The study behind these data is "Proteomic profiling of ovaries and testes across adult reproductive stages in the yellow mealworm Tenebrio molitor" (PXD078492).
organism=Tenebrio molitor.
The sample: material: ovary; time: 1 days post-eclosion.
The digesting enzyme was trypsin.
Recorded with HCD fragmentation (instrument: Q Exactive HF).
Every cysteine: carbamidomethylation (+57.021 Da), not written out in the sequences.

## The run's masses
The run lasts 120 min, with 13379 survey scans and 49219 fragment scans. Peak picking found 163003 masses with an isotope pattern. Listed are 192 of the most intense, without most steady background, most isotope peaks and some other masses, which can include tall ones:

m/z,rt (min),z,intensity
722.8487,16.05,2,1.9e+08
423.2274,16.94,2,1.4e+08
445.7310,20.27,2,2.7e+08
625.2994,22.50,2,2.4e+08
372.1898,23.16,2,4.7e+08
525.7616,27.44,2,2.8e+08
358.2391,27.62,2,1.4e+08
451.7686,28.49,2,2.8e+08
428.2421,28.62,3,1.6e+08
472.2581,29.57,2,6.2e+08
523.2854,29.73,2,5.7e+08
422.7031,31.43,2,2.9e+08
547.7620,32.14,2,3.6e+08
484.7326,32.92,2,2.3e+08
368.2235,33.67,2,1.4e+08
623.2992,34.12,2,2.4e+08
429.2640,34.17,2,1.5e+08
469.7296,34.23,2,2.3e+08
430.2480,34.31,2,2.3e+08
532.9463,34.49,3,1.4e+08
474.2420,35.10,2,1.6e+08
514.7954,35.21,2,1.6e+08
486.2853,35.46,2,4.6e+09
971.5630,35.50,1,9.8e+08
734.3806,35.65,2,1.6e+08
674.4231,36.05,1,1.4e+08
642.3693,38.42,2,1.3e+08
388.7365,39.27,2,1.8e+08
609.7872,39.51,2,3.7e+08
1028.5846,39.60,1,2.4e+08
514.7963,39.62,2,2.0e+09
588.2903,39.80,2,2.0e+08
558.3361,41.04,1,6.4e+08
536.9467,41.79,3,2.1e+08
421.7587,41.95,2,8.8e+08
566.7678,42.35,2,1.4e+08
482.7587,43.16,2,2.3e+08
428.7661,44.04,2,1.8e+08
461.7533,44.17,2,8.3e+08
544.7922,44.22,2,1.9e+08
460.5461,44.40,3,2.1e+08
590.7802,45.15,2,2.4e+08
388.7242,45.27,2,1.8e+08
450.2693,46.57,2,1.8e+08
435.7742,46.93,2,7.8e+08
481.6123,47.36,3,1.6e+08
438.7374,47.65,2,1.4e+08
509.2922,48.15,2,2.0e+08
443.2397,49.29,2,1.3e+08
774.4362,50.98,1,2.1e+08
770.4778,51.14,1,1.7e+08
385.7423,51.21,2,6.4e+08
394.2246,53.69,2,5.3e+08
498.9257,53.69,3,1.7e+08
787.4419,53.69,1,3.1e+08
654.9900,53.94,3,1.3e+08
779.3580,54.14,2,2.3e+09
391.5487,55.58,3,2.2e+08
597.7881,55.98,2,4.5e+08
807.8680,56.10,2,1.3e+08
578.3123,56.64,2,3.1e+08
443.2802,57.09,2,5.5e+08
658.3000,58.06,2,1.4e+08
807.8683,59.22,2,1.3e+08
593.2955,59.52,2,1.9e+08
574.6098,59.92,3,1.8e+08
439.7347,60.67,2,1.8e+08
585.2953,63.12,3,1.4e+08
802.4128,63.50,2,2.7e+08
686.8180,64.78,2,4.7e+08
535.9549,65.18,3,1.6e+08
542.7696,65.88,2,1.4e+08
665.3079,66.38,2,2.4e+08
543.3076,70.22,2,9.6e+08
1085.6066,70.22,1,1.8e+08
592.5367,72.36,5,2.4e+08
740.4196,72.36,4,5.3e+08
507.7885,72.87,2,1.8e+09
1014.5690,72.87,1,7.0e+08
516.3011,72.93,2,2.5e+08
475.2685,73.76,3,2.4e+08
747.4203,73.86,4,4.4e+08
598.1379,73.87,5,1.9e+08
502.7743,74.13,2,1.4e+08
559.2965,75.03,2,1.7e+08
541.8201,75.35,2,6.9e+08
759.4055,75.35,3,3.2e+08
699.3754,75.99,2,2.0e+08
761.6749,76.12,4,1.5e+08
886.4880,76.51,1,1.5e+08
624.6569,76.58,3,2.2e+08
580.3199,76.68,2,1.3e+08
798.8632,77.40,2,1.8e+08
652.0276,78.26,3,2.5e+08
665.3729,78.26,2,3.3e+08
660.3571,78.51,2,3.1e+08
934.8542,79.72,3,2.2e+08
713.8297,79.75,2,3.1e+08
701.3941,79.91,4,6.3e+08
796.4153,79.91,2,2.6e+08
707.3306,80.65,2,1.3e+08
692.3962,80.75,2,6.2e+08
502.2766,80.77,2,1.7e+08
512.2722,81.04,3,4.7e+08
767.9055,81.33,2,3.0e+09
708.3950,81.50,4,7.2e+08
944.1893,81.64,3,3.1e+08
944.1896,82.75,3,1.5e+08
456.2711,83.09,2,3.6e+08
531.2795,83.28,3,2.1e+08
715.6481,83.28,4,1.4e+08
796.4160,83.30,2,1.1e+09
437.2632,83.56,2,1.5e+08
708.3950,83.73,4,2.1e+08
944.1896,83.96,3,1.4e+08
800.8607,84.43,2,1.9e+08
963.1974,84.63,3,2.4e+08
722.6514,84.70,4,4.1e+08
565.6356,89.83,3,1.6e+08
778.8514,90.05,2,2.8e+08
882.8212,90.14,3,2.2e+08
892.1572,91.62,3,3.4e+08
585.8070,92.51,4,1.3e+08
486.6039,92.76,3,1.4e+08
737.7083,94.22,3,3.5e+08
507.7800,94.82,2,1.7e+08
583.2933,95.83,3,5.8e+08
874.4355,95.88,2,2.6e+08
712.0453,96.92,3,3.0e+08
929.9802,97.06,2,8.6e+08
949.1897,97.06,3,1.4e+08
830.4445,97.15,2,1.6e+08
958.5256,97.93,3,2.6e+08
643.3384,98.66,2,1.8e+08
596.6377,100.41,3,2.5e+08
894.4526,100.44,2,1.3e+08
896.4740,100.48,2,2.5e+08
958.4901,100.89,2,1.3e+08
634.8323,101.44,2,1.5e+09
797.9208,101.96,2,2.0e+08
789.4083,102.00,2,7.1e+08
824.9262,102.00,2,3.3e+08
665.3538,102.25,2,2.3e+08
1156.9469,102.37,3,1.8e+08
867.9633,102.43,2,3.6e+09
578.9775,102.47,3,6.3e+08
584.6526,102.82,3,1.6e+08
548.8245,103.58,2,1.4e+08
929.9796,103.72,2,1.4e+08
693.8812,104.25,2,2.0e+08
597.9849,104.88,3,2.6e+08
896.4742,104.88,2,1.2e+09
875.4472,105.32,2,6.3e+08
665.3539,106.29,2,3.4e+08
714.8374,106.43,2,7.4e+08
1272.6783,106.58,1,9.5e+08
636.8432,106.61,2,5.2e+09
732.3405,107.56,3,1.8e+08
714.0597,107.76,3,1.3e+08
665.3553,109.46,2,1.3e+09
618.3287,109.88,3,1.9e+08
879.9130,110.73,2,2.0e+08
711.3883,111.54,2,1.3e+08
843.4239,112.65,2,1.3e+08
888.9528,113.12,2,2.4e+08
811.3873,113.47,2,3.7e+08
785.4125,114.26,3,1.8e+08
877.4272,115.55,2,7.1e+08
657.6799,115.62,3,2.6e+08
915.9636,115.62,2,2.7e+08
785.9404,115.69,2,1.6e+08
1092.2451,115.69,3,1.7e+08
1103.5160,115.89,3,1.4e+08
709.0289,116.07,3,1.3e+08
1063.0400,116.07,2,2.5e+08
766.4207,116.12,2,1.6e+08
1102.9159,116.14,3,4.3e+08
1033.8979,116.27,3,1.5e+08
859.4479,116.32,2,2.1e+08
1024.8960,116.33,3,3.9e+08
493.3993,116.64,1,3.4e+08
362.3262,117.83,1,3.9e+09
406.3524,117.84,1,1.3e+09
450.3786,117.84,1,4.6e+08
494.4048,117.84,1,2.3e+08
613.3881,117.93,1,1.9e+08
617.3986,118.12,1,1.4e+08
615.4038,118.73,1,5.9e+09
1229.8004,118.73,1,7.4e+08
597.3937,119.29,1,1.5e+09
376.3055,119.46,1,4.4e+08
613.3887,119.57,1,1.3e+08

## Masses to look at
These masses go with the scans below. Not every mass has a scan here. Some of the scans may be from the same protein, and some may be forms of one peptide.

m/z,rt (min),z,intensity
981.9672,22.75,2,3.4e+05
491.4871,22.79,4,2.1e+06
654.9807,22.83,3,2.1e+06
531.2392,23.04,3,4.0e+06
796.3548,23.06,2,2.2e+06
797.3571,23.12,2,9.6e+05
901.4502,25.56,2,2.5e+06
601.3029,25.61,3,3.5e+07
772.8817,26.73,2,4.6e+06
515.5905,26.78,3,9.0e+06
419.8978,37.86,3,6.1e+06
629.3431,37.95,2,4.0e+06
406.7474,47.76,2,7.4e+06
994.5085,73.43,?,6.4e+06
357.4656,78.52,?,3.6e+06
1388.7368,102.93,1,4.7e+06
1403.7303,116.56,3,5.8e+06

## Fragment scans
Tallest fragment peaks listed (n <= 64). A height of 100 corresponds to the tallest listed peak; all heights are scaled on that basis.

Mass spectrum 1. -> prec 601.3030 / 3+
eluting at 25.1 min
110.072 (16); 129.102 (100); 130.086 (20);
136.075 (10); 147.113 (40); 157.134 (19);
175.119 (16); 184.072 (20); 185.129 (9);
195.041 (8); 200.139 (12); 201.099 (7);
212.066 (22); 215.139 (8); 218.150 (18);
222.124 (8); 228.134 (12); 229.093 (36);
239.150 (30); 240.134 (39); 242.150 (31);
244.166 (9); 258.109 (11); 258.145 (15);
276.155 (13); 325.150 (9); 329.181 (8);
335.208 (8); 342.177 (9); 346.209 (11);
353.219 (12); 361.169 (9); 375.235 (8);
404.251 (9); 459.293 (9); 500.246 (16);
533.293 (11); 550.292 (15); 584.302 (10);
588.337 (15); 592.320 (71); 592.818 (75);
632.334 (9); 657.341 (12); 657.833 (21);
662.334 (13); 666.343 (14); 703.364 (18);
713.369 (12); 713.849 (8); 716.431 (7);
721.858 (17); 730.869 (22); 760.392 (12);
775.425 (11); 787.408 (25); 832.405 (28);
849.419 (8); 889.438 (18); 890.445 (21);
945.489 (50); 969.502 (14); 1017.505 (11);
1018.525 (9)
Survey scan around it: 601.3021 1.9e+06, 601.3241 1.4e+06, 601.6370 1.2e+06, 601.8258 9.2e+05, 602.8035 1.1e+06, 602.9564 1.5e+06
What it could be:
  NNLEQANKDLEEKEK (near certain)
Protein: Tropomyosin (GEV33_007527, A0A482D3R9)
Assigned peaks:
110.072 (16) = ?; 129.102 (100) = y1-H2O; 130.086 (20) = y1-NH3;
136.075 (10) = ?; 147.113 (40) = y1; 157.134 (19) = ?;
175.119 (16) = ?; 184.072 (20) = ?; 185.129 (9) = ?;
195.041 (8) = ?; 200.139 (12) = ?; 201.099 (7) = a2;
212.066 (22) = b2-NH3; 215.139 (8) = ?; 218.150 (18) = ?;
222.124 (8) = ?; 228.134 (12) = ?; 229.093 (36) = b2;
239.150 (30) = ?; 240.134 (39) = ?; 242.150 (31) = ?;
244.166 (9) = ?; 258.109 (11) = ?; 258.145 (15) = y2-H2O;
276.155 (13) = y2; 325.150 (9) = b3-NH3; 329.181 (8) = ?;
335.208 (8) = ?; 342.177 (9) = b3; 346.209 (11) = ?;
353.219 (12) = ?; 361.169 (9) = ?; 375.235 (8) = ?;
404.251 (9) = y3; 459.293 (9) = ?; 500.246 (16) = ?;
533.293 (11) = y4; 550.292 (15) = ?; 584.302 (10) = ?;
588.337 (15) = ?; 592.320 (71) = ?; 592.818 (75) = ?;
632.334 (9) = ?; 657.341 (12) = y11-H2O^2; 657.833 (21) = y11-NH3^2;
662.334 (13) = y5; 666.343 (14) = y11^2; 703.364 (18) = ?;
713.369 (12) = ?; 713.849 (8) = ?; 716.431 (7) = ?;
721.858 (17) = y12-H2O^2; 730.869 (22) = y12^2; 760.392 (12) = ?;
775.425 (11) = y6; 787.408 (25) = y13^2; 832.405 (28) = ?;
849.419 (8) = ?; 889.438 (18) = ?; 890.445 (21) = y7;
945.489 (50) = ?; 969.502 (14) = ?; 1017.505 (11) = ?;
1018.525 (9) = ?

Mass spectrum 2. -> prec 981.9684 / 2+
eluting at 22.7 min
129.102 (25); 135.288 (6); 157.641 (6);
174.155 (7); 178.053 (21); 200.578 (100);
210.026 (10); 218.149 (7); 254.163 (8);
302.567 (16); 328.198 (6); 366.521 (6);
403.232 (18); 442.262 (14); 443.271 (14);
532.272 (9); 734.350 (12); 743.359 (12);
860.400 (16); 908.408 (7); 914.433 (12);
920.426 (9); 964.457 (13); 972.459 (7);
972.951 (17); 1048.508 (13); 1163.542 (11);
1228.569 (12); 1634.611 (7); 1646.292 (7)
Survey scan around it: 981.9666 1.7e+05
What it could be:
  LEKDNAQDKADAMEGQAK at M+1 (near certain)
Protein: Tropomyosin (GEV33_007527, A0A482D3R9)
Assigned peaks:
129.102 (25) = y1-H2O; 135.288 (6) = ?; 157.641 (6) = ?;
174.155 (7) = ?; 178.053 (21) = ?; 200.578 (100) = ?;
210.026 (10) = ?; 218.149 (7) = y2; 254.163 (8) = ?;
302.567 (16) = ?; 328.198 (6) = y3-H2O; 366.521 (6) = ?;
403.232 (18) = y4; 442.262 (14) = ?; 443.271 (14) = ?;
532.272 (9) = y5; 734.350 (12) = y7; 743.359 (12) = ?;
860.400 (16) = y16^2; 908.408 (7) = b17^2; 914.433 (12) = b8;
920.426 (9) = y9; 964.457 (13) = ?; 972.459 (7) = parent-H2O^2;
972.951 (17) = parent-NH3^2; 1048.508 (13) = y10; 1163.542 (11) = y11;
1228.569 (12) = b11; 1634.611 (7) = ?; 1646.292 (7) = ?

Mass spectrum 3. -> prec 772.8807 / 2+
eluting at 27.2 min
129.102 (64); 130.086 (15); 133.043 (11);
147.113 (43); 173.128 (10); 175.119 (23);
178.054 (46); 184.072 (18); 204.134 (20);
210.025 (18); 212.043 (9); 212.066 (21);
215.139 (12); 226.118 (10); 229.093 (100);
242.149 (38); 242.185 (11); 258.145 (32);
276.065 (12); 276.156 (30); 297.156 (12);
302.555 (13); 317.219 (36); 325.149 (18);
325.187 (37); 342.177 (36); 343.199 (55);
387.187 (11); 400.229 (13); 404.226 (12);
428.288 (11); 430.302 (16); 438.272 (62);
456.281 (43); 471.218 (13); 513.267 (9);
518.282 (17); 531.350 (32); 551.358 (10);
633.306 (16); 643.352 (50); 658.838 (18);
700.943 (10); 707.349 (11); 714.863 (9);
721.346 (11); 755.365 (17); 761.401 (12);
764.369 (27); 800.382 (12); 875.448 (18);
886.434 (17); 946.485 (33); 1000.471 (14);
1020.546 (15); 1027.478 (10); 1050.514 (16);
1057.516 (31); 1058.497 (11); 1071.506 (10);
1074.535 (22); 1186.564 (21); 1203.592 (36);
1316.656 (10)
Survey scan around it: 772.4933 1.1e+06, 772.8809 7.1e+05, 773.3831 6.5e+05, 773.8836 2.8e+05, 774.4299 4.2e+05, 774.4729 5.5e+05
Compared with scan 1, the neutral mass is about 257.14 Da lighter. Recurring here: that scan's b2, b3, y1 and y2. Shifted by that mass, divided by the ion's charge: scan 1's y6 to 518.282 (y4 here), y7 to 633.306 (y5 here), y13^2 to 658.838 (y11^2 here).
What it could be:
  NNLEQANKDLEEK (near certain)
Protein: Tropomyosin (GEV33_007527, A0A482D3R9)
Assigned peaks:
129.102 (64) = y1-H2O; 130.086 (15) = y1-NH3; 133.043 (11) = ?;
147.113 (43) = y1; 173.128 (10) = ?; 175.119 (23) = ?;
178.054 (46) = ?; 184.072 (18) = ?; 204.134 (20) = ?;
210.025 (18) = ?; 212.043 (9) = ?; 212.066 (21) = b2-NH3;
215.139 (12) = ?; 226.118 (10) = ?; 229.093 (100) = b2;
242.149 (38) = ?; 242.185 (11) = ?; 258.145 (32) = y2-H2O;
276.065 (12) = ?; 276.156 (30) = y2; 297.156 (12) = ?;
302.555 (13) = ?; 317.219 (36) = ?; 325.149 (18) = b3-NH3;
325.187 (37) = ?; 342.177 (36) = b3; 343.199 (55) = ?;
387.187 (11) = y3-H2O; 400.229 (13) = ?; 404.226 (12) = ?;
428.288 (11) = ?; 430.302 (16) = ?; 438.272 (62) = ?;
456.281 (43) = ?; 471.218 (13) = b4; 513.267 (9) = ?;
518.282 (17) = y4; 531.350 (32) = ?; 551.358 (10) = ?;
633.306 (16) = y5; 643.352 (50) = ?; 658.838 (18) = y11^2;
700.943 (10) = ?; 707.349 (11) = y12-NH3^2; 714.863 (9) = ?;
721.346 (11) = ?; 755.365 (17) = ?; 761.401 (12) = y6;
764.369 (27) = parent-NH3^2; 800.382 (12) = ?; 875.448 (18) = y7;
886.434 (17) = ?; 946.485 (33) = y8; 1000.471 (14) = ?;
1020.546 (15) = ?; 1027.478 (10) = b9; 1050.514 (16) = ?;
1057.516 (31) = y9-NH3; 1058.497 (11) = ?; 1071.506 (10) = ?;
1074.535 (22) = y9; 1186.564 (21) = y10-NH3; 1203.592 (36) = y10;
1316.656 (10) = y11

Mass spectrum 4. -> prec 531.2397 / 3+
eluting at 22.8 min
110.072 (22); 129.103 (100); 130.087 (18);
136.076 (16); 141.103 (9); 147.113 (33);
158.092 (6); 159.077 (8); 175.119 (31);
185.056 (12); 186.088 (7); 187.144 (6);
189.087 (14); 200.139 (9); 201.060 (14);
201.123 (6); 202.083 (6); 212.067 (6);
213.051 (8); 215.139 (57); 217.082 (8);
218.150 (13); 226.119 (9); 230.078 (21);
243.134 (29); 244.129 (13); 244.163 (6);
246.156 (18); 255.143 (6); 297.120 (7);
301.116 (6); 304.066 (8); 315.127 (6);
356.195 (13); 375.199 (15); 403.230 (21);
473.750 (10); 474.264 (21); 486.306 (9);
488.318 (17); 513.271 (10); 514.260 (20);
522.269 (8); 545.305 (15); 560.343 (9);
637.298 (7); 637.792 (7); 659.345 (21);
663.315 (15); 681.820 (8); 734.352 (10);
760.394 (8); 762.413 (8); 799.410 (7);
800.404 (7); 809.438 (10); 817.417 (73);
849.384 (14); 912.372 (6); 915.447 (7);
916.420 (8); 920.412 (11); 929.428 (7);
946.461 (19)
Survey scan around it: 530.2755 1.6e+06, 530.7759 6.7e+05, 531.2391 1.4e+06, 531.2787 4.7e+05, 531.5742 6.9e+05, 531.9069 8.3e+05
What it could be:
  DNAQDKADAMEGQAK (near certain)
Protein: Tropomyosin (GEV33_007527, A0A482D3R9)
Assigned peaks:
110.072 (22) = ?; 129.103 (100) = y1-H2O; 130.087 (18) = y1-NH3;
136.076 (16) = ?; 141.103 (9) = ?; 147.113 (33) = y1;
158.092 (6) = ?; 159.077 (8) = ?; 175.119 (31) = ?;
185.056 (12) = ?; 186.088 (7) = ?; 187.144 (6) = ?;
189.087 (14) = ?; 200.139 (9) = y2-H2O; 201.060 (14) = ?;
201.123 (6) = y2-NH3; 202.083 (6) = a2; 212.067 (6) = b2-H2O;
213.051 (8) = b2-NH3; 215.139 (57) = ?; 217.082 (8) = ?;
218.150 (13) = y2; 226.119 (9) = ?; 230.078 (21) = b2;
243.134 (29) = ?; 244.129 (13) = ?; 244.163 (6) = ?;
246.156 (18) = ?; 255.143 (6) = ?; 297.120 (7) = ?;
301.116 (6) = b3; 304.066 (8) = ?; 315.127 (6) = ?;
356.195 (13) = ?; 375.199 (15) = ?; 403.230 (21) = y4;
473.750 (10) = ?; 474.264 (21) = ?; 486.306 (9) = ?;
488.318 (17) = ?; 513.271 (10) = ?; 514.260 (20) = y5-H2O;
522.269 (8) = ?; 545.305 (15) = ?; 560.343 (9) = ?;
637.298 (7) = y12-H2O^2; 637.792 (7) = y12-NH3^2; 659.345 (21) = ?;
663.315 (15) = y6; 681.820 (8) = y13^2; 734.352 (10) = y7;
760.394 (8) = ?; 762.413 (8) = ?; 799.410 (7) = ?;
800.404 (7) = ?; 809.438 (10) = ?; 817.417 (73) = ?;
849.384 (14) = y8; 912.372 (6) = b9-NH3; 915.447 (7) = ?;
916.420 (8) = ?; 920.412 (11) = y9; 929.428 (7) = ?;
946.461 (19) = ?
Further peaks fit a co-eluting peptide: LEGTNAVEAR [z=2] - y1 175.119, b2 243.134, y2 246.156, y3 375.199, y4 474.264, y5 545.305, y6 659.345, y7 760.394, y8 817.417, y9 946.461

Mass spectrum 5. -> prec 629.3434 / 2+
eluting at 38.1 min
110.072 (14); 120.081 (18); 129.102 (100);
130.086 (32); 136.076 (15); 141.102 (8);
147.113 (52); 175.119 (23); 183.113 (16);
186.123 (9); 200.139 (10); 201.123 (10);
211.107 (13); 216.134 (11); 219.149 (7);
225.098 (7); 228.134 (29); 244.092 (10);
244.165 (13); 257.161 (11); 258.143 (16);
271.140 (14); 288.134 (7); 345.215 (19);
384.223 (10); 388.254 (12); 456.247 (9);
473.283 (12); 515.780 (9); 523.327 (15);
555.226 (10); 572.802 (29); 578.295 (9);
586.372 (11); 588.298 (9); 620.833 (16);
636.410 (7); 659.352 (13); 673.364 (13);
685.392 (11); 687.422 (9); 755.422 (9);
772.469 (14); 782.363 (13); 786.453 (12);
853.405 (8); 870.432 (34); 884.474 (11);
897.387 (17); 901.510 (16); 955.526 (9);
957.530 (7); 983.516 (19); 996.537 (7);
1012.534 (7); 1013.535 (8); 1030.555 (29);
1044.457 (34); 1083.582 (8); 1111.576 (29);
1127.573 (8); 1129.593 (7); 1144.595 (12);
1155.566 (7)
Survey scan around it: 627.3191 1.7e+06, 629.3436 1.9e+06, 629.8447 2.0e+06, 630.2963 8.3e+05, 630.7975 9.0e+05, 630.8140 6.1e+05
What it could be:
  LNEELRDLQK (near certain)
Protein: Tropomyosin (GEV33_007527, A0A482D3R9)
Assigned peaks:
110.072 (14) = ?; 120.081 (18) = ?; 129.102 (100) = y1-H2O;
130.086 (32) = y1-NH3; 136.076 (15) = ?; 141.102 (8) = ?;
147.113 (52) = y1; 175.119 (23) = ?; 183.113 (16) = ?;
186.123 (9) = ?; 200.139 (10) = a2; 201.123 (10) = ?;
211.107 (13) = b2-NH3; 216.134 (11) = ?; 219.149 (7) = ?;
225.098 (7) = ?; 228.134 (29) = b2; 244.092 (10) = internal-NE;
244.165 (13) = ?; 257.161 (11) = y2-H2O; 258.143 (16) = y2-NH3;
271.140 (14) = ?; 288.134 (7) = ?; 345.215 (19) = ?;
384.223 (10) = ?; 388.254 (12) = y3; 456.247 (9) = ?;
473.283 (12) = ?; 515.780 (9) = y8^2; 523.327 (15) = ?;
555.226 (10) = ?; 572.802 (29) = y9^2; 578.295 (9) = ?;
586.372 (11) = ?; 588.298 (9) = ?; 620.833 (16) = parent-NH3^2;
636.410 (7) = ?; 659.352 (13) = ?; 673.364 (13) = ?;
685.392 (11) = ?; 687.422 (9) = ?; 755.422 (9) = ?;
772.469 (14) = y6; 782.363 (13) = ?; 786.453 (12) = ?;
853.405 (8) = b7-NH3; 870.432 (34) = b7; 884.474 (11) = ?;
897.387 (17) = ?; 901.510 (16) = y7; 955.526 (9) = a8;
957.530 (7) = ?; 983.516 (19) = b8; 996.537 (7) = ?;
1012.534 (7) = y8-H2O; 1013.535 (8) = y8-NH3; 1030.555 (29) = y8;
1044.457 (34) = ?; 1083.582 (8) = a9; 1111.576 (29) = b9;
1127.573 (8) = y9-NH3; 1129.593 (7) = ?; 1144.595 (12) = y9;
1155.566 (7) = ?

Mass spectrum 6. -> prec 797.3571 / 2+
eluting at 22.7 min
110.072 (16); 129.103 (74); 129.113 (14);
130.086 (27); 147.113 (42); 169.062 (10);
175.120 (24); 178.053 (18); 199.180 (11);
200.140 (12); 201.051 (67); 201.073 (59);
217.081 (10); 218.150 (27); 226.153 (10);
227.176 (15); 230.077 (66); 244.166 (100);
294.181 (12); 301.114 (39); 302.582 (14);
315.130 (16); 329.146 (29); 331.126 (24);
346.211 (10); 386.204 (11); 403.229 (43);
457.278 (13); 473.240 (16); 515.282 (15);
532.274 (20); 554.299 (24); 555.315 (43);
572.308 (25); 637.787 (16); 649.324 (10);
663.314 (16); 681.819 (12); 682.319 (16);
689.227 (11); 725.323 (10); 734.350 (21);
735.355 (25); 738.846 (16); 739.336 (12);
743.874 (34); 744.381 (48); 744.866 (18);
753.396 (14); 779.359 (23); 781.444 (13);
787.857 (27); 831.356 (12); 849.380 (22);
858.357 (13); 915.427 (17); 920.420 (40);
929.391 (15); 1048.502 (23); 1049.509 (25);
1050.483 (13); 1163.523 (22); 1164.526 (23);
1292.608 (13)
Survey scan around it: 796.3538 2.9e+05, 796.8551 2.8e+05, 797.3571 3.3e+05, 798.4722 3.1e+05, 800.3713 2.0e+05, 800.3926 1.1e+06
What it could be:
  DNAQDKADAMEGQAK at M+2 (near certain)
Protein: Tropomyosin (GEV33_007527, A0A482D3R9)
Assigned peaks:
110.072 (16) = ?; 129.103 (74) = y1-H2O; 129.113 (14) = ?;
130.086 (27) = y1-NH3; 147.113 (42) = y1; 169.062 (10) = ?;
175.120 (24) = ?; 178.053 (18) = ?; 199.180 (11) = ?;
200.140 (12) = y2-H2O; 201.051 (67) = ?; 201.073 (59) = ?;
217.081 (10) = ?; 218.150 (27) = y2; 226.153 (10) = ?;
227.176 (15) = ?; 230.077 (66) = b2; 244.166 (100) = ?;
294.181 (12) = ?; 301.114 (39) = b3; 302.582 (14) = ?;
315.130 (16) = internal-AQD; 329.146 (29) = ?; 331.126 (24) = ?;
346.211 (10) = y3; 386.204 (11) = y4-NH3; 403.229 (43) = y4;
457.278 (13) = ?; 473.240 (16) = ?; 515.282 (15) = ?;
532.274 (20) = y5; 554.299 (24) = ?; 555.315 (43) = ?;
572.308 (25) = ?; 637.787 (16) = y12-NH3^2; 649.324 (10) = ?;
663.314 (16) = y6; 681.819 (12) = y13^2; 682.319 (16) = y13^2 isotope;
689.227 (11) = ?; 725.323 (10) = b7-H2O; 734.350 (21) = y7;
735.355 (25) = y7 isotope; 738.846 (16) = y14^2; 739.336 (12) = ?;
743.874 (34) = ?; 744.381 (48) = ?; 744.866 (18) = ?;
753.396 (14) = ?; 779.359 (23) = ?; 781.444 (13) = ?;
787.857 (27) = ?; 831.356 (12) = y8-H2O; 849.380 (22) = y8;
858.357 (13) = b8; 915.427 (17) = ?; 920.420 (40) = y9;
929.391 (15) = b9; 1048.502 (23) = y10; 1049.509 (25) = y10 isotope;
1050.483 (13) = ?; 1163.523 (22) = y11; 1164.526 (23) = y11 isotope;
1292.608 (13) = ?

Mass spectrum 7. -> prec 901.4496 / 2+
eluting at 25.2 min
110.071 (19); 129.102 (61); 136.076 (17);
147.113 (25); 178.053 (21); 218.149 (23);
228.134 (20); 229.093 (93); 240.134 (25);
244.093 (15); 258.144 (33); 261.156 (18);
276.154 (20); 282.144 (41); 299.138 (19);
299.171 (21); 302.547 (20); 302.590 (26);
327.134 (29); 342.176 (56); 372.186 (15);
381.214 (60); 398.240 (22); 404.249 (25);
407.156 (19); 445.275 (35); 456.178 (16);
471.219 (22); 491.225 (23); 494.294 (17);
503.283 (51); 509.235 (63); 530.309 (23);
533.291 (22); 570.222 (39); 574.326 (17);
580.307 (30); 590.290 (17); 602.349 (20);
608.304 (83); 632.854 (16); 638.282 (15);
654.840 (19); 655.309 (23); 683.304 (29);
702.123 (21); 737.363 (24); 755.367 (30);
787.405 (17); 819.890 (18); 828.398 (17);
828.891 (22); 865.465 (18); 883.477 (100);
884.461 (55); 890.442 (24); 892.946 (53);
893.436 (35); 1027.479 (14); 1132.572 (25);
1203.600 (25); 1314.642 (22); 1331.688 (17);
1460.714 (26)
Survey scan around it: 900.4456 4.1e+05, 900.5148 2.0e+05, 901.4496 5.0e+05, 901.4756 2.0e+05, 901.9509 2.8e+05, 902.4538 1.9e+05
The same neutral mass as scan 1, in a different charge state and at about the same time. Shared peaks include scan 1's b2, b3, y1, y2, y3, y4, y7 and y13^2.
What it could be:
  NNLEQANKDLEEKEK (near certain)
Protein: Tropomyosin (GEV33_007527, A0A482D3R9)
Assigned peaks:
110.071 (19) = ?; 129.102 (61) = y1-H2O; 136.076 (17) = ?;
147.113 (25) = y1; 178.053 (21) = ?; 218.149 (23) = ?;
228.134 (20) = ?; 229.093 (93) = b2; 240.134 (25) = ?;
244.093 (15) = ?; 258.144 (33) = y2-H2O; 261.156 (18) = ?;
276.154 (20) = y2; 282.144 (41) = ?; 299.138 (19) = ?;
299.171 (21) = ?; 302.547 (20) = ?; 302.590 (26) = ?;
327.134 (29) = ?; 342.176 (56) = b3; 372.186 (15) = ?;
381.214 (60) = ?; 398.240 (22) = ?; 404.249 (25) = y3;
407.156 (19) = ?; 445.275 (35) = ?; 456.178 (16) = ?;
471.219 (22) = b4; 491.225 (23) = ?; 494.294 (17) = ?;
503.283 (51) = ?; 509.235 (63) = ?; 530.309 (23) = ?;
533.291 (22) = y4; 570.222 (39) = ?; 574.326 (17) = ?;
580.307 (30) = ?; 590.290 (17) = ?; 602.349 (20) = ?;
608.304 (83) = ?; 632.854 (16) = ?; 638.282 (15) = ?;
654.840 (19) = ?; 655.309 (23) = ?; 683.304 (29) = ?;
702.123 (21) = ?; 737.363 (24) = ?; 755.367 (30) = b13-NH3^2;
787.405 (17) = y13^2; 819.890 (18) = b14-NH3^2; 828.398 (17) = b14^2;
828.891 (22) = ?; 865.465 (18) = ?; 883.477 (100) = ?;
884.461 (55) = ?; 890.442 (24) = y7; 892.946 (53) = parent-NH3^2;
893.436 (35) = ?; 1027.479 (14) = b9; 1132.572 (25) = y9;
1203.600 (25) = ?; 1314.642 (22) = y11-NH3; 1331.688 (17) = y11;
1460.714 (26) = y12

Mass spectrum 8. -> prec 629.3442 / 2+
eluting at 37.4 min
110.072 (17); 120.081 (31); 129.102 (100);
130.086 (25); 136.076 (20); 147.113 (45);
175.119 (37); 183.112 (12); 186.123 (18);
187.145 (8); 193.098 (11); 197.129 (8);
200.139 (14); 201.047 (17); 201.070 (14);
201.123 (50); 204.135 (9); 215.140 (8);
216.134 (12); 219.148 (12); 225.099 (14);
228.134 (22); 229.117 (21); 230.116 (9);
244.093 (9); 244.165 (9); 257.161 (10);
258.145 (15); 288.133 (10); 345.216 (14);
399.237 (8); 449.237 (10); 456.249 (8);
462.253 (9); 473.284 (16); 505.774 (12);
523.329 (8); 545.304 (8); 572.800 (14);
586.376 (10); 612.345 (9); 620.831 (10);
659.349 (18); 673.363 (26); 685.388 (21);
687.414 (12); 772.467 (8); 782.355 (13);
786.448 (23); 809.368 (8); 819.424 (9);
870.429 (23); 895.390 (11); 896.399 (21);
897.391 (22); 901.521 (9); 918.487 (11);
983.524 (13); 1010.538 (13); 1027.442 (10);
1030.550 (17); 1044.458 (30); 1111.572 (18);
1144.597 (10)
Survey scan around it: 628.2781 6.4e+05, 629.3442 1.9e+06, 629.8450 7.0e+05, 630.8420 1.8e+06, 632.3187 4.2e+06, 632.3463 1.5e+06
Same precursor as scan 5. Recurring here: scan 5's b8, b9, y1, y6, y7, y8, y9 and y9^2.
What it could be:
  LNEELRDLQK (near certain)
Protein: Tropomyosin (GEV33_007527, A0A482D3R9)
Assigned peaks:
110.072 (17) = ?; 120.081 (31) = ?; 129.102 (100) = y1-H2O;
130.086 (25) = y1-NH3; 136.076 (20) = ?; 147.113 (45) = y1;
175.119 (37) = ?; 183.112 (12) = ?; 186.123 (18) = ?;
187.145 (8) = ?; 193.098 (11) = ?; 197.129 (8) = ?;
200.139 (14) = a2; 201.047 (17) = ?; 201.070 (14) = ?;
201.123 (50) = ?; 204.135 (9) = ?; 215.140 (8) = ?;
216.134 (12) = ?; 219.148 (12) = ?; 225.099 (14) = ?;
228.134 (22) = b2; 229.117 (21) = ?; 230.116 (9) = ?;
244.093 (9) = ?; 244.165 (9) = ?; 257.161 (10) = y2-H2O;
258.145 (15) = y2-NH3; 288.133 (10) = ?; 345.216 (14) = ?;
399.237 (8) = internal-ELR; 449.237 (10) = ?; 456.249 (8) = ?;
462.253 (9) = ?; 473.284 (16) = ?; 505.774 (12) = ?;
523.329 (8) = ?; 545.304 (8) = ?; 572.800 (14) = y9^2;
586.376 (10) = ?; 612.345 (9) = ?; 620.831 (10) = parent-NH3^2;
659.349 (18) = ?; 673.363 (26) = ?; 685.388 (21) = ?;
687.414 (12) = ?; 772.467 (8) = y6; 782.355 (13) = ?;
786.448 (23) = ?; 809.368 (8) = ?; 819.424 (9) = ?;
870.429 (23) = b7; 895.390 (11) = ?; 896.399 (21) = ?;
897.391 (22) = ?; 901.521 (9) = y7; 918.487 (11) = ?;
983.524 (13) = b8; 1010.538 (13) = ?; 1027.442 (10) = ?;
1030.550 (17) = y8; 1044.458 (30) = ?; 1111.572 (18) = b9;
1144.597 (10) = y9

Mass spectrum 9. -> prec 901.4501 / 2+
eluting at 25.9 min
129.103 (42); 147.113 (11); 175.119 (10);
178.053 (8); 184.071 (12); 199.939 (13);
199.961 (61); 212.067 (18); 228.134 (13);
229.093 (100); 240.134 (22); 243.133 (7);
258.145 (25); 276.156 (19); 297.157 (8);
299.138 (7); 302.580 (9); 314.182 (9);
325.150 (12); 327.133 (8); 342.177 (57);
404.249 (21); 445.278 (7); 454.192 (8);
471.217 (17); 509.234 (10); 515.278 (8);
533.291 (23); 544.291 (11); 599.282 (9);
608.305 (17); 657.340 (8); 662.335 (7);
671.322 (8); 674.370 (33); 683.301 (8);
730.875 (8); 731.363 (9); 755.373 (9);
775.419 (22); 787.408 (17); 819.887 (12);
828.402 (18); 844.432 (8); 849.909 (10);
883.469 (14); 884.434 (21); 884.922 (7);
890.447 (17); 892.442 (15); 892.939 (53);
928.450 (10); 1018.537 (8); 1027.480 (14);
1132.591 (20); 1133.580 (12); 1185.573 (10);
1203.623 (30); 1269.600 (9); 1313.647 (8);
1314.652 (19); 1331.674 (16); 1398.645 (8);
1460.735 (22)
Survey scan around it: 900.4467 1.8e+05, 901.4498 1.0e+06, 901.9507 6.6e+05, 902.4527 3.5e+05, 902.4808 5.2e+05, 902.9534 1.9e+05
Same precursor as scan 7. The peaks in common include scan 7's y2, y3, y4, y7, y9, y11, y12 and y13^2.
What it could be:
  NNLEQANKDLEEKEK (near certain)
Protein: Tropomyosin (GEV33_007527, A0A482D3R9)
Assigned peaks:
129.103 (42) = y1-H2O; 147.113 (11) = y1; 175.119 (10) = ?;
178.053 (8) = ?; 184.071 (12) = ?; 199.939 (13) = ?;
199.961 (61) = ?; 212.067 (18) = b2-NH3; 228.134 (13) = internal-NL;
229.093 (100) = b2; 240.134 (22) = ?; 243.133 (7) = internal-LE;
258.145 (25) = y2-H2O; 276.156 (19) = y2; 297.157 (8) = ?;
299.138 (7) = ?; 302.580 (9) = ?; 314.182 (9) = a3;
325.150 (12) = b3-NH3; 327.133 (8) = ?; 342.177 (57) = b3;
404.249 (21) = y3; 445.278 (7) = ?; 454.192 (8) = b4-NH3;
471.217 (17) = b4; 509.234 (10) = ?; 515.278 (8) = y4-H2O;
533.291 (23) = y4; 544.291 (11) = ?; 599.282 (9) = b5;
608.305 (17) = ?; 657.340 (8) = y11-H2O^2; 662.335 (7) = y5;
671.322 (8) = ?; 674.370 (33) = ?; 683.301 (8) = ?;
730.875 (8) = y12^2; 731.363 (9) = ?; 755.373 (9) = b13-NH3^2;
775.419 (22) = y6; 787.408 (17) = y13^2; 819.887 (12) = b14-NH3^2;
828.402 (18) = b14^2; 844.432 (8) = y14^2; 849.909 (10) = ?;
883.469 (14) = ?; 884.434 (21) = ?; 884.922 (7) = ?;
890.447 (17) = y7; 892.442 (15) = parent-H2O^2; 892.939 (53) = parent-NH3^2;
928.450 (10) = ?; 1018.537 (8) = y8; 1027.480 (14) = b9;
1132.591 (20) = y9; 1133.580 (12) = ?; 1185.573 (10) = ?;
1203.623 (30) = y10; 1269.600 (9) = b11; 1313.647 (8) = y11-H2O;
1314.652 (19) = y11-NH3; 1331.674 (16) = y11; 1398.645 (8) = b12;
1460.735 (22) = y12

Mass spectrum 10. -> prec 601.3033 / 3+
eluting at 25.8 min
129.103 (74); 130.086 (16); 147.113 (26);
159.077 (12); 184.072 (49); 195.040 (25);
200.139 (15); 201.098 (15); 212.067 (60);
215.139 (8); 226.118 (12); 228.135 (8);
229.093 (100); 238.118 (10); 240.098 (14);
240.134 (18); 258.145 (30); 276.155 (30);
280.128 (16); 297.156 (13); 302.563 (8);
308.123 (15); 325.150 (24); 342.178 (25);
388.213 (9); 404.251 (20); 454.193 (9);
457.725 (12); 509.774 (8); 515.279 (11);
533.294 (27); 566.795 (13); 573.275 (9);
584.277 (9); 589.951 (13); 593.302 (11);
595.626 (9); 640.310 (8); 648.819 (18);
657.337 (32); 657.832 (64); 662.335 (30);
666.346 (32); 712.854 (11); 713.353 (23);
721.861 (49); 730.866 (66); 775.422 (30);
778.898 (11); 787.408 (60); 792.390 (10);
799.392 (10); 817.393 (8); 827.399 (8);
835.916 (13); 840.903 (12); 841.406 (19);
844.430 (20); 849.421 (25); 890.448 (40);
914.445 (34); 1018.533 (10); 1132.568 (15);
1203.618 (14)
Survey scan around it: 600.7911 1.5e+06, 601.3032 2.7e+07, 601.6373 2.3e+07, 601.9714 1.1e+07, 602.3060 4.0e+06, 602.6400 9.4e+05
Same precursor as scan 1. Recurring here: scan 1's y3, y4, y5, y6, y7, y11^2, y12^2 and y13^2.
What it could be:
  NNLEQANKDLEEKEK (near certain)
Protein: Tropomyosin (GEV33_007527, A0A482D3R9)
Assigned peaks:
129.103 (74) = y1-H2O; 130.086 (16) = y1-NH3; 147.113 (26) = y1;
159.077 (12) = ?; 184.072 (49) = ?; 195.040 (25) = ?;
200.139 (15) = internal-NL-CO; 201.098 (15) = a2; 212.067 (60) = b2-NH3;
215.139 (8) = ?; 226.118 (12) = ?; 228.135 (8) = internal-NL;
229.093 (100) = b2; 238.118 (10) = ?; 240.098 (14) = ?;
240.134 (18) = ?; 258.145 (30) = y2-H2O; 276.155 (30) = y2;
280.128 (16) = ?; 297.156 (13) = ?; 302.563 (8) = ?;
308.123 (15) = ?; 325.150 (24) = b3-NH3; 342.178 (25) = b3;
388.213 (9) = y6^2; 404.251 (20) = y3; 454.193 (9) = b4-NH3;
457.725 (12) = ?; 509.774 (8) = y8^2; 515.279 (11) = y4-H2O;
533.294 (27) = y4; 566.795 (13) = y9^2; 573.275 (9) = ?;
584.277 (9) = ?; 589.951 (13) = ?; 593.302 (11) = ?;
595.626 (9) = parent-NH3^3; 640.310 (8) = ?; 648.819 (18) = ?;
657.337 (32) = y11-H2O^2; 657.832 (64) = y11-NH3^2; 662.335 (30) = y5;
666.346 (32) = y11^2; 712.854 (11) = ?; 713.353 (23) = ?;
721.861 (49) = y12-H2O^2; 730.866 (66) = y12^2; 775.422 (30) = y6;
778.898 (11) = y13-NH3^2; 787.408 (60) = y13^2; 792.390 (10) = ?;
799.392 (10) = ?; 817.393 (8) = ?; 827.399 (8) = ?;
835.916 (13) = y14-NH3^2; 840.903 (12) = ?; 841.406 (19) = ?;
844.430 (20) = y14^2; 849.421 (25) = ?; 890.448 (40) = y7;
914.445 (34) = ?; 1018.533 (10) = y8; 1132.568 (15) = ?;
1203.618 (14) = y10

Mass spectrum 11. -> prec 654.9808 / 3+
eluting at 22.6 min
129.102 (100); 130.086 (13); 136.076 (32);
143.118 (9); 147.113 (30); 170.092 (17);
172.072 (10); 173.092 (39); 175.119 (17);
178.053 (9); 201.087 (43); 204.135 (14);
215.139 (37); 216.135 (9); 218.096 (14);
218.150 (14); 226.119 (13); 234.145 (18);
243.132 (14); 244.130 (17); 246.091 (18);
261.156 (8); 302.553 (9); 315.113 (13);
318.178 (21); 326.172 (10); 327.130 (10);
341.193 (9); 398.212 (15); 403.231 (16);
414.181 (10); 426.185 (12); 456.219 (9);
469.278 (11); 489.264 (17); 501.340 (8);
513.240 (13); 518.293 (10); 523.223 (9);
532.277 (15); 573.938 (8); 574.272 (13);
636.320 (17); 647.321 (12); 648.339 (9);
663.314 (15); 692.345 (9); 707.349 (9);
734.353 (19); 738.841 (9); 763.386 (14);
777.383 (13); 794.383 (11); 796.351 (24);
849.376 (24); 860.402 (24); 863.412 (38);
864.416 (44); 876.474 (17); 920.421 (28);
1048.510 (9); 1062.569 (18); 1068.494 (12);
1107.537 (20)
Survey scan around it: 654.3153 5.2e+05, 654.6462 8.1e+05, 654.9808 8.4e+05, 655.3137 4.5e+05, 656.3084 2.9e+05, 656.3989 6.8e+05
What it could be:
  LEKDNAQDKADAMEGQAK at M+1 (near certain)
Protein: Tropomyosin (GEV33_007527, A0A482D3R9)
Assigned peaks:
129.102 (100) = y1-H2O; 130.086 (13) = y1-NH3; 136.076 (32) = ?;
143.118 (9) = ?; 147.113 (30) = y1; 170.092 (17) = ?;
172.072 (10) = ?; 173.092 (39) = ?; 175.119 (17) = ?;
178.053 (9) = ?; 201.087 (43) = ?; 204.135 (14) = ?;
215.139 (37) = a2; 216.135 (9) = ?; 218.096 (14) = ?;
218.150 (14) = y2; 226.119 (13) = ?; 234.145 (18) = ?;
243.132 (14) = b2; 244.130 (17) = ?; 246.091 (18) = ?;
261.156 (8) = ?; 302.553 (9) = ?; 315.113 (13) = ?;
318.178 (21) = ?; 326.172 (10) = ?; 327.130 (10) = ?;
341.193 (9) = ?; 398.212 (15) = ?; 403.231 (16) = y4;
414.181 (10) = ?; 426.185 (12) = ?; 456.219 (9) = ?;
469.278 (11) = ?; 489.264 (17) = ?; 501.340 (8) = ?;
513.240 (13) = ?; 518.293 (10) = ?; 523.223 (9) = ?;
532.277 (15) = y5; 573.938 (8) = y16^3; 574.272 (13) = y16^3 isotope;
636.320 (17) = ?; 647.321 (12) = ?; 648.339 (9) = ?;
663.314 (15) = y6; 692.345 (9) = ?; 707.349 (9) = ?;
734.353 (19) = y7; 738.841 (9) = y14^2; 763.386 (14) = ?;
777.383 (13) = ?; 794.383 (11) = ?; 796.351 (24) = y15^2;
849.376 (24) = y8; 860.402 (24) = y16^2; 863.412 (38) = ?;
864.416 (44) = ?; 876.474 (17) = ?; 920.421 (28) = y9;
1048.510 (9) = y10; 1062.569 (18) = ?; 1068.494 (12) = ?;
1107.537 (20) = ?

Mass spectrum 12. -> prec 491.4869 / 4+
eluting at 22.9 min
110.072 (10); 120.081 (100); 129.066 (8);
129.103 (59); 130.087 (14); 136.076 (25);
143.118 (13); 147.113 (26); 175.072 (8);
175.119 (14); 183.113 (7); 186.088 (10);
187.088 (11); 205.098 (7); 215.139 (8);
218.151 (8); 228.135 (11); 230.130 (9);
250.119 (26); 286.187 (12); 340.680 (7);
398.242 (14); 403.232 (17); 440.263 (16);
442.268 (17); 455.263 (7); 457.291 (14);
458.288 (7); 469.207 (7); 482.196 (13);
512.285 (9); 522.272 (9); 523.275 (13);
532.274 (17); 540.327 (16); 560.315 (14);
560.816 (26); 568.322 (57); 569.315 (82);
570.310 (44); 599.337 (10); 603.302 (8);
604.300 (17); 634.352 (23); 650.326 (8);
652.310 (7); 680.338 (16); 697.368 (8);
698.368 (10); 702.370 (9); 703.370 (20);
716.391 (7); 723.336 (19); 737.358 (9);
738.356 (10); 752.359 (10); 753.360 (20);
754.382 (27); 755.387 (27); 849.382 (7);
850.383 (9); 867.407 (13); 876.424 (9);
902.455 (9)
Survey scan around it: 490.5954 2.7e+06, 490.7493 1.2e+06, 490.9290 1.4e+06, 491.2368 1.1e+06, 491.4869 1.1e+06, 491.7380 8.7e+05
What it could be:
  LEKDNAQDKADAMEGQAK at M+1 (very likely)
Protein: Tropomyosin (GEV33_007527, A0A482D3R9)
Assigned peaks:
110.072 (10) = ?; 120.081 (100) = ?; 129.066 (8) = ?;
129.103 (59) = y1-H2O; 130.087 (14) = y1-NH3; 136.076 (25) = ?;
143.118 (13) = ?; 147.113 (26) = y1; 175.072 (8) = ?;
175.119 (14) = ?; 183.113 (7) = ?; 186.088 (10) = ?;
187.088 (11) = ?; 205.098 (7) = ?; 215.139 (8) = a2;
218.151 (8) = y2; 228.135 (11) = ?; 230.130 (9) = ?;
250.119 (26) = ?; 286.187 (12) = ?; 340.680 (7) = ?;
398.242 (14) = ?; 403.232 (17) = y4; 440.263 (16) = ?;
442.268 (17) = ?; 455.263 (7) = ?; 457.291 (14) = ?;
458.288 (7) = ?; 469.207 (7) = ?; 482.196 (13) = ?;
512.285 (9) = ?; 522.272 (9) = ?; 523.275 (13) = ?;
532.274 (17) = y5; 540.327 (16) = ?; 560.315 (14) = ?;
560.816 (26) = ?; 568.322 (57) = ?; 569.315 (82) = ?;
570.310 (44) = ?; 599.337 (10) = ?; 603.302 (8) = ?;
604.300 (17) = ?; 634.352 (23) = ?; 650.326 (8) = ?;
652.310 (7) = ?; 680.338 (16) = ?; 697.368 (8) = ?;
698.368 (10) = ?; 702.370 (9) = ?; 703.370 (20) = ?;
716.391 (7) = ?; 723.336 (19) = ?; 737.358 (9) = ?;
738.356 (10) = ?; 752.359 (10) = ?; 753.360 (20) = ?;
754.382 (27) = ?; 755.387 (27) = ?; 849.382 (7) = y8;
850.383 (9) = y8 isotope; 867.407 (13) = ?; 876.424 (9) = ?;
902.455 (9) = ?

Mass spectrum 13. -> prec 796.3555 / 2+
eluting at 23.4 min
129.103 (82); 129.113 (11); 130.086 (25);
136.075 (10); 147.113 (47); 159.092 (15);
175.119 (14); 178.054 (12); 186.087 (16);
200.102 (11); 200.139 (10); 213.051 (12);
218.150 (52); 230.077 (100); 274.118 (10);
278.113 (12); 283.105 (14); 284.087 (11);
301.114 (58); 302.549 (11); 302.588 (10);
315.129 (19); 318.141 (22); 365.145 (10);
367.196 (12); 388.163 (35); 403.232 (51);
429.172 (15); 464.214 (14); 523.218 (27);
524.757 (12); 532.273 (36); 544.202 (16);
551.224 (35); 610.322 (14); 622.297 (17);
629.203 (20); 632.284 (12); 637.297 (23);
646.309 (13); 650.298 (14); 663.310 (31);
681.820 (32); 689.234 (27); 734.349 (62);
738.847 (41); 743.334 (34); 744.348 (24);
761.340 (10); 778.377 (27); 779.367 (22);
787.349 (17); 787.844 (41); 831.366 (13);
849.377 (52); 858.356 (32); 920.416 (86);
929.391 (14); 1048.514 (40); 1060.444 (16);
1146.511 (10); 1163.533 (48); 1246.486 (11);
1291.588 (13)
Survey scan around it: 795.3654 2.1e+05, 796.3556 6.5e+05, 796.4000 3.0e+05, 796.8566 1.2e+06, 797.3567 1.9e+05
Same neutral mass as scan 4, in a different charge state. Recurring here: scan 4's y1, y2, y4, y6, y7, y8, y9 and y13^2.
What it could be:
  DNAQDKADAMEGQAK (near certain)
Protein: Tropomyosin (GEV33_007527, A0A482D3R9)
Assigned peaks:
129.103 (82) = y1-H2O; 129.113 (11) = ?; 130.086 (25) = y1-NH3;
136.075 (10) = ?; 147.113 (47) = y1; 159.092 (15) = ?;
175.119 (14) = ?; 178.054 (12) = ?; 186.087 (16) = internal-NA;
200.102 (11) = internal-AQ; 200.139 (10) = y2-H2O; 213.051 (12) = b2-NH3;
218.150 (52) = y2; 230.077 (100) = b2; 274.118 (10) = ?;
278.113 (12) = ?; 283.105 (14) = b3-H2O; 284.087 (11) = b3-NH3;
301.114 (58) = b3; 302.549 (11) = ?; 302.588 (10) = ?;
315.129 (19) = internal-AQD; 318.141 (22) = ?; 365.145 (10) = ?;
367.196 (12) = ?; 388.163 (35) = ?; 403.232 (51) = y4;
429.172 (15) = b4; 464.214 (14) = ?; 523.218 (27) = ?;
524.757 (12) = y10^2; 532.273 (36) = y5; 544.202 (16) = b5;
551.224 (35) = ?; 610.322 (14) = ?; 622.297 (17) = ?;
629.203 (20) = ?; 632.284 (12) = ?; 637.297 (23) = y12-H2O^2;
646.309 (13) = y12^2; 650.298 (14) = ?; 663.310 (31) = y6;
681.820 (32) = y13^2; 689.234 (27) = ?; 734.349 (62) = y7;
738.847 (41) = y14^2; 743.334 (34) = b7; 744.348 (24) = ?;
761.340 (10) = ?; 778.377 (27) = ?; 779.367 (22) = ?;
787.349 (17) = parent-H2O^2; 787.844 (41) = parent-NH3^2; 831.366 (13) = y8-H2O;
849.377 (52) = y8; 858.356 (32) = b8; 920.416 (86) = y9;
929.391 (14) = b9; 1048.514 (40) = y10; 1060.444 (16) = b10;
1146.511 (10) = y11-NH3; 1163.533 (48) = y11; 1246.486 (11) = b12;
1291.588 (13) = y12

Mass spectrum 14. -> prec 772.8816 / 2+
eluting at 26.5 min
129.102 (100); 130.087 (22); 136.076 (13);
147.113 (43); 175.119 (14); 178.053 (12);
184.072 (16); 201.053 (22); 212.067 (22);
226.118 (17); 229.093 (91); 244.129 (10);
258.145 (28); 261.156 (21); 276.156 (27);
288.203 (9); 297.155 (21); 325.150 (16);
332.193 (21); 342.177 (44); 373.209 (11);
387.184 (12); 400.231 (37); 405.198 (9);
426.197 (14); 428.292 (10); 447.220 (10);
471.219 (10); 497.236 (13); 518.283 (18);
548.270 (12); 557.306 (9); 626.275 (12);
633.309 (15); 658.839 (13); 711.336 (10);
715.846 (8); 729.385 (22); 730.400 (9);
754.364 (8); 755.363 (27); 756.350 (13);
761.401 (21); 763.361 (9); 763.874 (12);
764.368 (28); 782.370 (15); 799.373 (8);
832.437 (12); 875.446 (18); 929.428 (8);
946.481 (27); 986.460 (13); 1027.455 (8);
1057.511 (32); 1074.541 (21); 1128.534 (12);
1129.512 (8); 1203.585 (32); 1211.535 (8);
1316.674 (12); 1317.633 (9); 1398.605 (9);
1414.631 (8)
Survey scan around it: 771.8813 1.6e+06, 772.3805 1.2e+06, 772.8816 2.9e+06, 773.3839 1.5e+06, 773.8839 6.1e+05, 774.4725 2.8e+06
Same precursor as scan 3. Recurring here: that scan's y5, y6, y7, y8, y9, y10, y11 and y11^2.
What it could be:
  NNLEQANKDLEEK (near certain)
Protein: Tropomyosin (GEV33_007527, A0A482D3R9)
Assigned peaks:
129.102 (100) = y1-H2O; 130.087 (22) = y1-NH3; 136.076 (13) = ?;
147.113 (43) = y1; 175.119 (14) = ?; 178.053 (12) = ?;
184.072 (16) = ?; 201.053 (22) = ?; 212.067 (22) = b2-NH3;
226.118 (17) = ?; 229.093 (91) = b2; 244.129 (10) = internal-KD;
258.145 (28) = y2-H2O; 261.156 (21) = ?; 276.156 (27) = y2;
288.203 (9) = ?; 297.155 (21) = ?; 325.150 (16) = b3-NH3;
332.193 (21) = ?; 342.177 (44) = b3; 373.209 (11) = ?;
387.184 (12) = y3-H2O; 400.231 (37) = ?; 405.198 (9) = y3;
426.197 (14) = ?; 428.292 (10) = ?; 447.220 (10) = ?;
471.219 (10) = b4; 497.236 (13) = ?; 518.283 (18) = y4;
548.270 (12) = ?; 557.306 (9) = ?; 626.275 (12) = ?;
633.309 (15) = y5; 658.839 (13) = y11^2; 711.336 (10) = ?;
715.846 (8) = ?; 729.385 (22) = ?; 730.400 (9) = ?;
754.364 (8) = ?; 755.363 (27) = ?; 756.350 (13) = ?;
761.401 (21) = y6; 763.361 (9) = ?; 763.874 (12) = parent-H2O^2;
764.368 (28) = parent-NH3^2; 782.370 (15) = ?; 799.373 (8) = ?;
832.437 (12) = ?; 875.446 (18) = y7; 929.428 (8) = ?;
946.481 (27) = y8; 986.460 (13) = ?; 1027.455 (8) = ?;
1057.511 (32) = y9-NH3; 1074.541 (21) = y9; 1128.534 (12) = ?;
1129.512 (8) = ?; 1203.585 (32) = y10; 1211.535 (8) = ?;
1316.674 (12) = y11; 1317.633 (9) = ?; 1398.605 (9) = ?;
1414.631 (8) = ?

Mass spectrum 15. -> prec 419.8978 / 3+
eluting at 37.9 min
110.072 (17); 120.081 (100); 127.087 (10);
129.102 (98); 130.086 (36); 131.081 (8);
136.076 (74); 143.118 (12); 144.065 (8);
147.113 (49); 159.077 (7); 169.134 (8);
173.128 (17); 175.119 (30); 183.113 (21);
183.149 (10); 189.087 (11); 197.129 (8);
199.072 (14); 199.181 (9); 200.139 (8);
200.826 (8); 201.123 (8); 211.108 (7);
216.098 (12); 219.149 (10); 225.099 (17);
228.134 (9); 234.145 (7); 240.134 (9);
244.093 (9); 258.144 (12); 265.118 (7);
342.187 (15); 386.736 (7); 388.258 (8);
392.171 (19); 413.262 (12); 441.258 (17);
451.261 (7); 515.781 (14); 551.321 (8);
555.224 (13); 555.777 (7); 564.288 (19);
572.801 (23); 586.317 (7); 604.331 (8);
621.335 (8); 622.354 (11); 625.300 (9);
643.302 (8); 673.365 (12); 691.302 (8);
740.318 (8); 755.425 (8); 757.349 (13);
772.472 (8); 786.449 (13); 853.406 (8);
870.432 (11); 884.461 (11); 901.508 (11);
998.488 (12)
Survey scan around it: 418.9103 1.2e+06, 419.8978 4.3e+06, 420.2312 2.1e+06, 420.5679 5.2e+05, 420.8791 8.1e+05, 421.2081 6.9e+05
Same neutral mass as scan 5, at another charge and at about the same time. Recurring here: scan 5's b2, b7, y1, y3, y6, y7, y8^2 and y9^2.
What it could be:
  LNEELRDLQK (near certain)
Protein: Tropomyosin (GEV33_007527, A0A482D3R9)
Assigned peaks:
110.072 (17) = ?; 120.081 (100) = ?; 127.087 (10) = ?;
129.102 (98) = y1-H2O; 130.086 (36) = y1-NH3; 131.081 (8) = ?;
136.076 (74) = ?; 143.118 (12) = ?; 144.065 (8) = ?;
147.113 (49) = y1; 159.077 (7) = ?; 169.134 (8) = ?;
173.128 (17) = ?; 175.119 (30) = ?; 183.113 (21) = ?;
183.149 (10) = ?; 189.087 (11) = ?; 197.129 (8) = ?;
199.072 (14) = ?; 199.181 (9) = ?; 200.139 (8) = a2;
200.826 (8) = ?; 201.123 (8) = ?; 211.108 (7) = b2-NH3;
216.098 (12) = ?; 219.149 (10) = ?; 225.099 (17) = ?;
228.134 (9) = b2; 234.145 (7) = ?; 240.134 (9) = ?;
244.093 (9) = ?; 258.144 (12) = y2-NH3; 265.118 (7) = ?;
342.187 (15) = ?; 386.736 (7) = y6^2; 388.258 (8) = y3;
392.171 (19) = ?; 413.262 (12) = ?; 441.258 (17) = ?;
451.261 (7) = y7^2; 515.781 (14) = y8^2; 551.321 (8) = ?;
555.224 (13) = ?; 555.777 (7) = ?; 564.288 (19) = y9-NH3^2;
572.801 (23) = y9^2; 586.317 (7) = ?; 604.331 (8) = ?;
621.335 (8) = ?; 622.354 (11) = ?; 625.300 (9) = ?;
643.302 (8) = ?; 673.365 (12) = ?; 691.302 (8) = ?;
740.318 (8) = ?; 755.425 (8) = ?; 757.349 (13) = ?;
772.472 (8) = y6; 786.449 (13) = ?; 853.406 (8) = b7-NH3;
870.432 (11) = b7; 884.461 (11) = ?; 901.508 (11) = y7;
998.488 (12) = ?

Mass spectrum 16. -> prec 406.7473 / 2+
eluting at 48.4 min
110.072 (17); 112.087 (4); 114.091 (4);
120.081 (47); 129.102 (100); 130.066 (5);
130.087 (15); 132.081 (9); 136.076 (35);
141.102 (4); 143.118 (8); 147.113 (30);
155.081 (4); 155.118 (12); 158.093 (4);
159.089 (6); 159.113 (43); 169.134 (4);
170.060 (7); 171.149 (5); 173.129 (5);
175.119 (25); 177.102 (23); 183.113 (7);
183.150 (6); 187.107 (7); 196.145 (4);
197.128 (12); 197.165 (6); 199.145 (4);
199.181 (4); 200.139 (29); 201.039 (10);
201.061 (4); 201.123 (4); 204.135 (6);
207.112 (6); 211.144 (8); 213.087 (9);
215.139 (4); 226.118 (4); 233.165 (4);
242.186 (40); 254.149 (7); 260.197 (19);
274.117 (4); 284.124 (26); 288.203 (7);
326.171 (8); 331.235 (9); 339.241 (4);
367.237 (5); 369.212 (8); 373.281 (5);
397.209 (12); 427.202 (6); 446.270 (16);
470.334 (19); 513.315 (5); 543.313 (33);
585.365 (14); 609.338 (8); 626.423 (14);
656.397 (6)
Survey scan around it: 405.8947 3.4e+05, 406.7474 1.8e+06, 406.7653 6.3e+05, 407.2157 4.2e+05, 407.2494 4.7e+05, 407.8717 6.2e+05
What it could be:
  LGVPIEGK (likely)
Protein: Scavenger receptor class B member 1 (GEV33_011253, A0A8J6L9Z5), if the peptide is right
Assigned peaks:
110.072 (17) = ?; 112.087 (4) = ?; 114.091 (4) = ?;
120.081 (47) = ?; 129.102 (100) = y1-H2O; 130.066 (5) = ?;
130.087 (15) = y1-NH3; 132.081 (9) = ?; 136.076 (35) = ?;
141.102 (4) = ?; 143.118 (8) = a2; 147.113 (30) = y1;
155.081 (4) = ?; 155.118 (12) = ?; 158.093 (4) = ?;
159.089 (6) = ?; 159.113 (43) = ?; 169.134 (4) = ?;
170.060 (7) = ?; 171.149 (5) = ?; 173.129 (5) = ?;
175.119 (25) = ?; 177.102 (23) = ?; 183.113 (7) = ?;
183.150 (6) = ?; 187.107 (7) = y2-NH3; 196.145 (4) = ?;
197.128 (12) = ?; 197.165 (6) = ?; 199.145 (4) = ?;
199.181 (4) = ?; 200.139 (29) = ?; 201.039 (10) = ?;
201.061 (4) = ?; 201.123 (4) = ?; 204.135 (6) = y2;
207.112 (6) = ?; 211.144 (8) = ?; 213.087 (9) = ?;
215.139 (4) = ?; 226.118 (4) = ?; 233.165 (4) = ?;
242.186 (40) = a3; 254.149 (7) = ?; 260.197 (19) = ?;
274.117 (4) = ?; 284.124 (26) = ?; 288.203 (7) = ?;
326.171 (8) = ?; 331.235 (9) = ?; 339.241 (4) = a4;
367.237 (5) = b4; 369.212 (8) = ?; 373.281 (5) = ?;
397.209 (12) = ?; 427.202 (6) = ?; 446.270 (16) = ?;
470.334 (19) = ?; 513.315 (5) = ?; 543.313 (33) = y5;
585.365 (14) = ?; 609.338 (8) = ?; 626.423 (14) = ?;
656.397 (6) = ?

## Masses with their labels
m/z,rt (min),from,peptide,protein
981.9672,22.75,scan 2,LEKDNAQDKADAMEGQAK at M+1,Tropomyosin (A0A482D3R9)
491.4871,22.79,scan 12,LEKDNAQDKADAMEGQAK at M+1,Tropomyosin (A0A482D3R9)
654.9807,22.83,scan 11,LEKDNAQDKADAMEGQAK at M+1,Tropomyosin (A0A482D3R9)
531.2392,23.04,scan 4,DNAQDKADAMEGQAK,Tropomyosin (A0A482D3R9)
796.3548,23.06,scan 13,DNAQDKADAMEGQAK,Tropomyosin (A0A482D3R9)
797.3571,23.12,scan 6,DNAQDKADAMEGQAK at M+2,Tropomyosin (A0A482D3R9)
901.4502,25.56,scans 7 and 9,NNLEQANKDLEEKEK,Tropomyosin (A0A482D3R9)
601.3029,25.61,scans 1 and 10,NNLEQANKDLEEKEK,Tropomyosin (A0A482D3R9)
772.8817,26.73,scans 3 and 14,NNLEQANKDLEEK,Tropomyosin (A0A482D3R9)
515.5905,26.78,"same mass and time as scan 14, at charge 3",NNLEQANKDLEEK,Tropomyosin (A0A482D3R9)
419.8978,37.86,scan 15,LNEELRDLQK,Tropomyosin (A0A482D3R9)
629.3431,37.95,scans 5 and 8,LNEELRDLQK,Tropomyosin (A0A482D3R9)
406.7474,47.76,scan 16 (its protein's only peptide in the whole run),LGVPIEGK (uncertain),"Scavenger receptor class B member 1 (A0A8J6L9Z5), if the peptide is right (rests on one peptide)"
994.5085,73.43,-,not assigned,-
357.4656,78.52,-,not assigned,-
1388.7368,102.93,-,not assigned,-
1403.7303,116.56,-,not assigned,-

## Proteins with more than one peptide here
- Scans 1, 2, 3, 4, 5, 6, 7, 8, 9, 10, 11, 12, 13, 14 and 15: 5 peptides of Tropomyosin (GEV33_007527, A0A482D3R9). These scans cover residues 13-30, 39-48 and 62-76 of its 284 residues.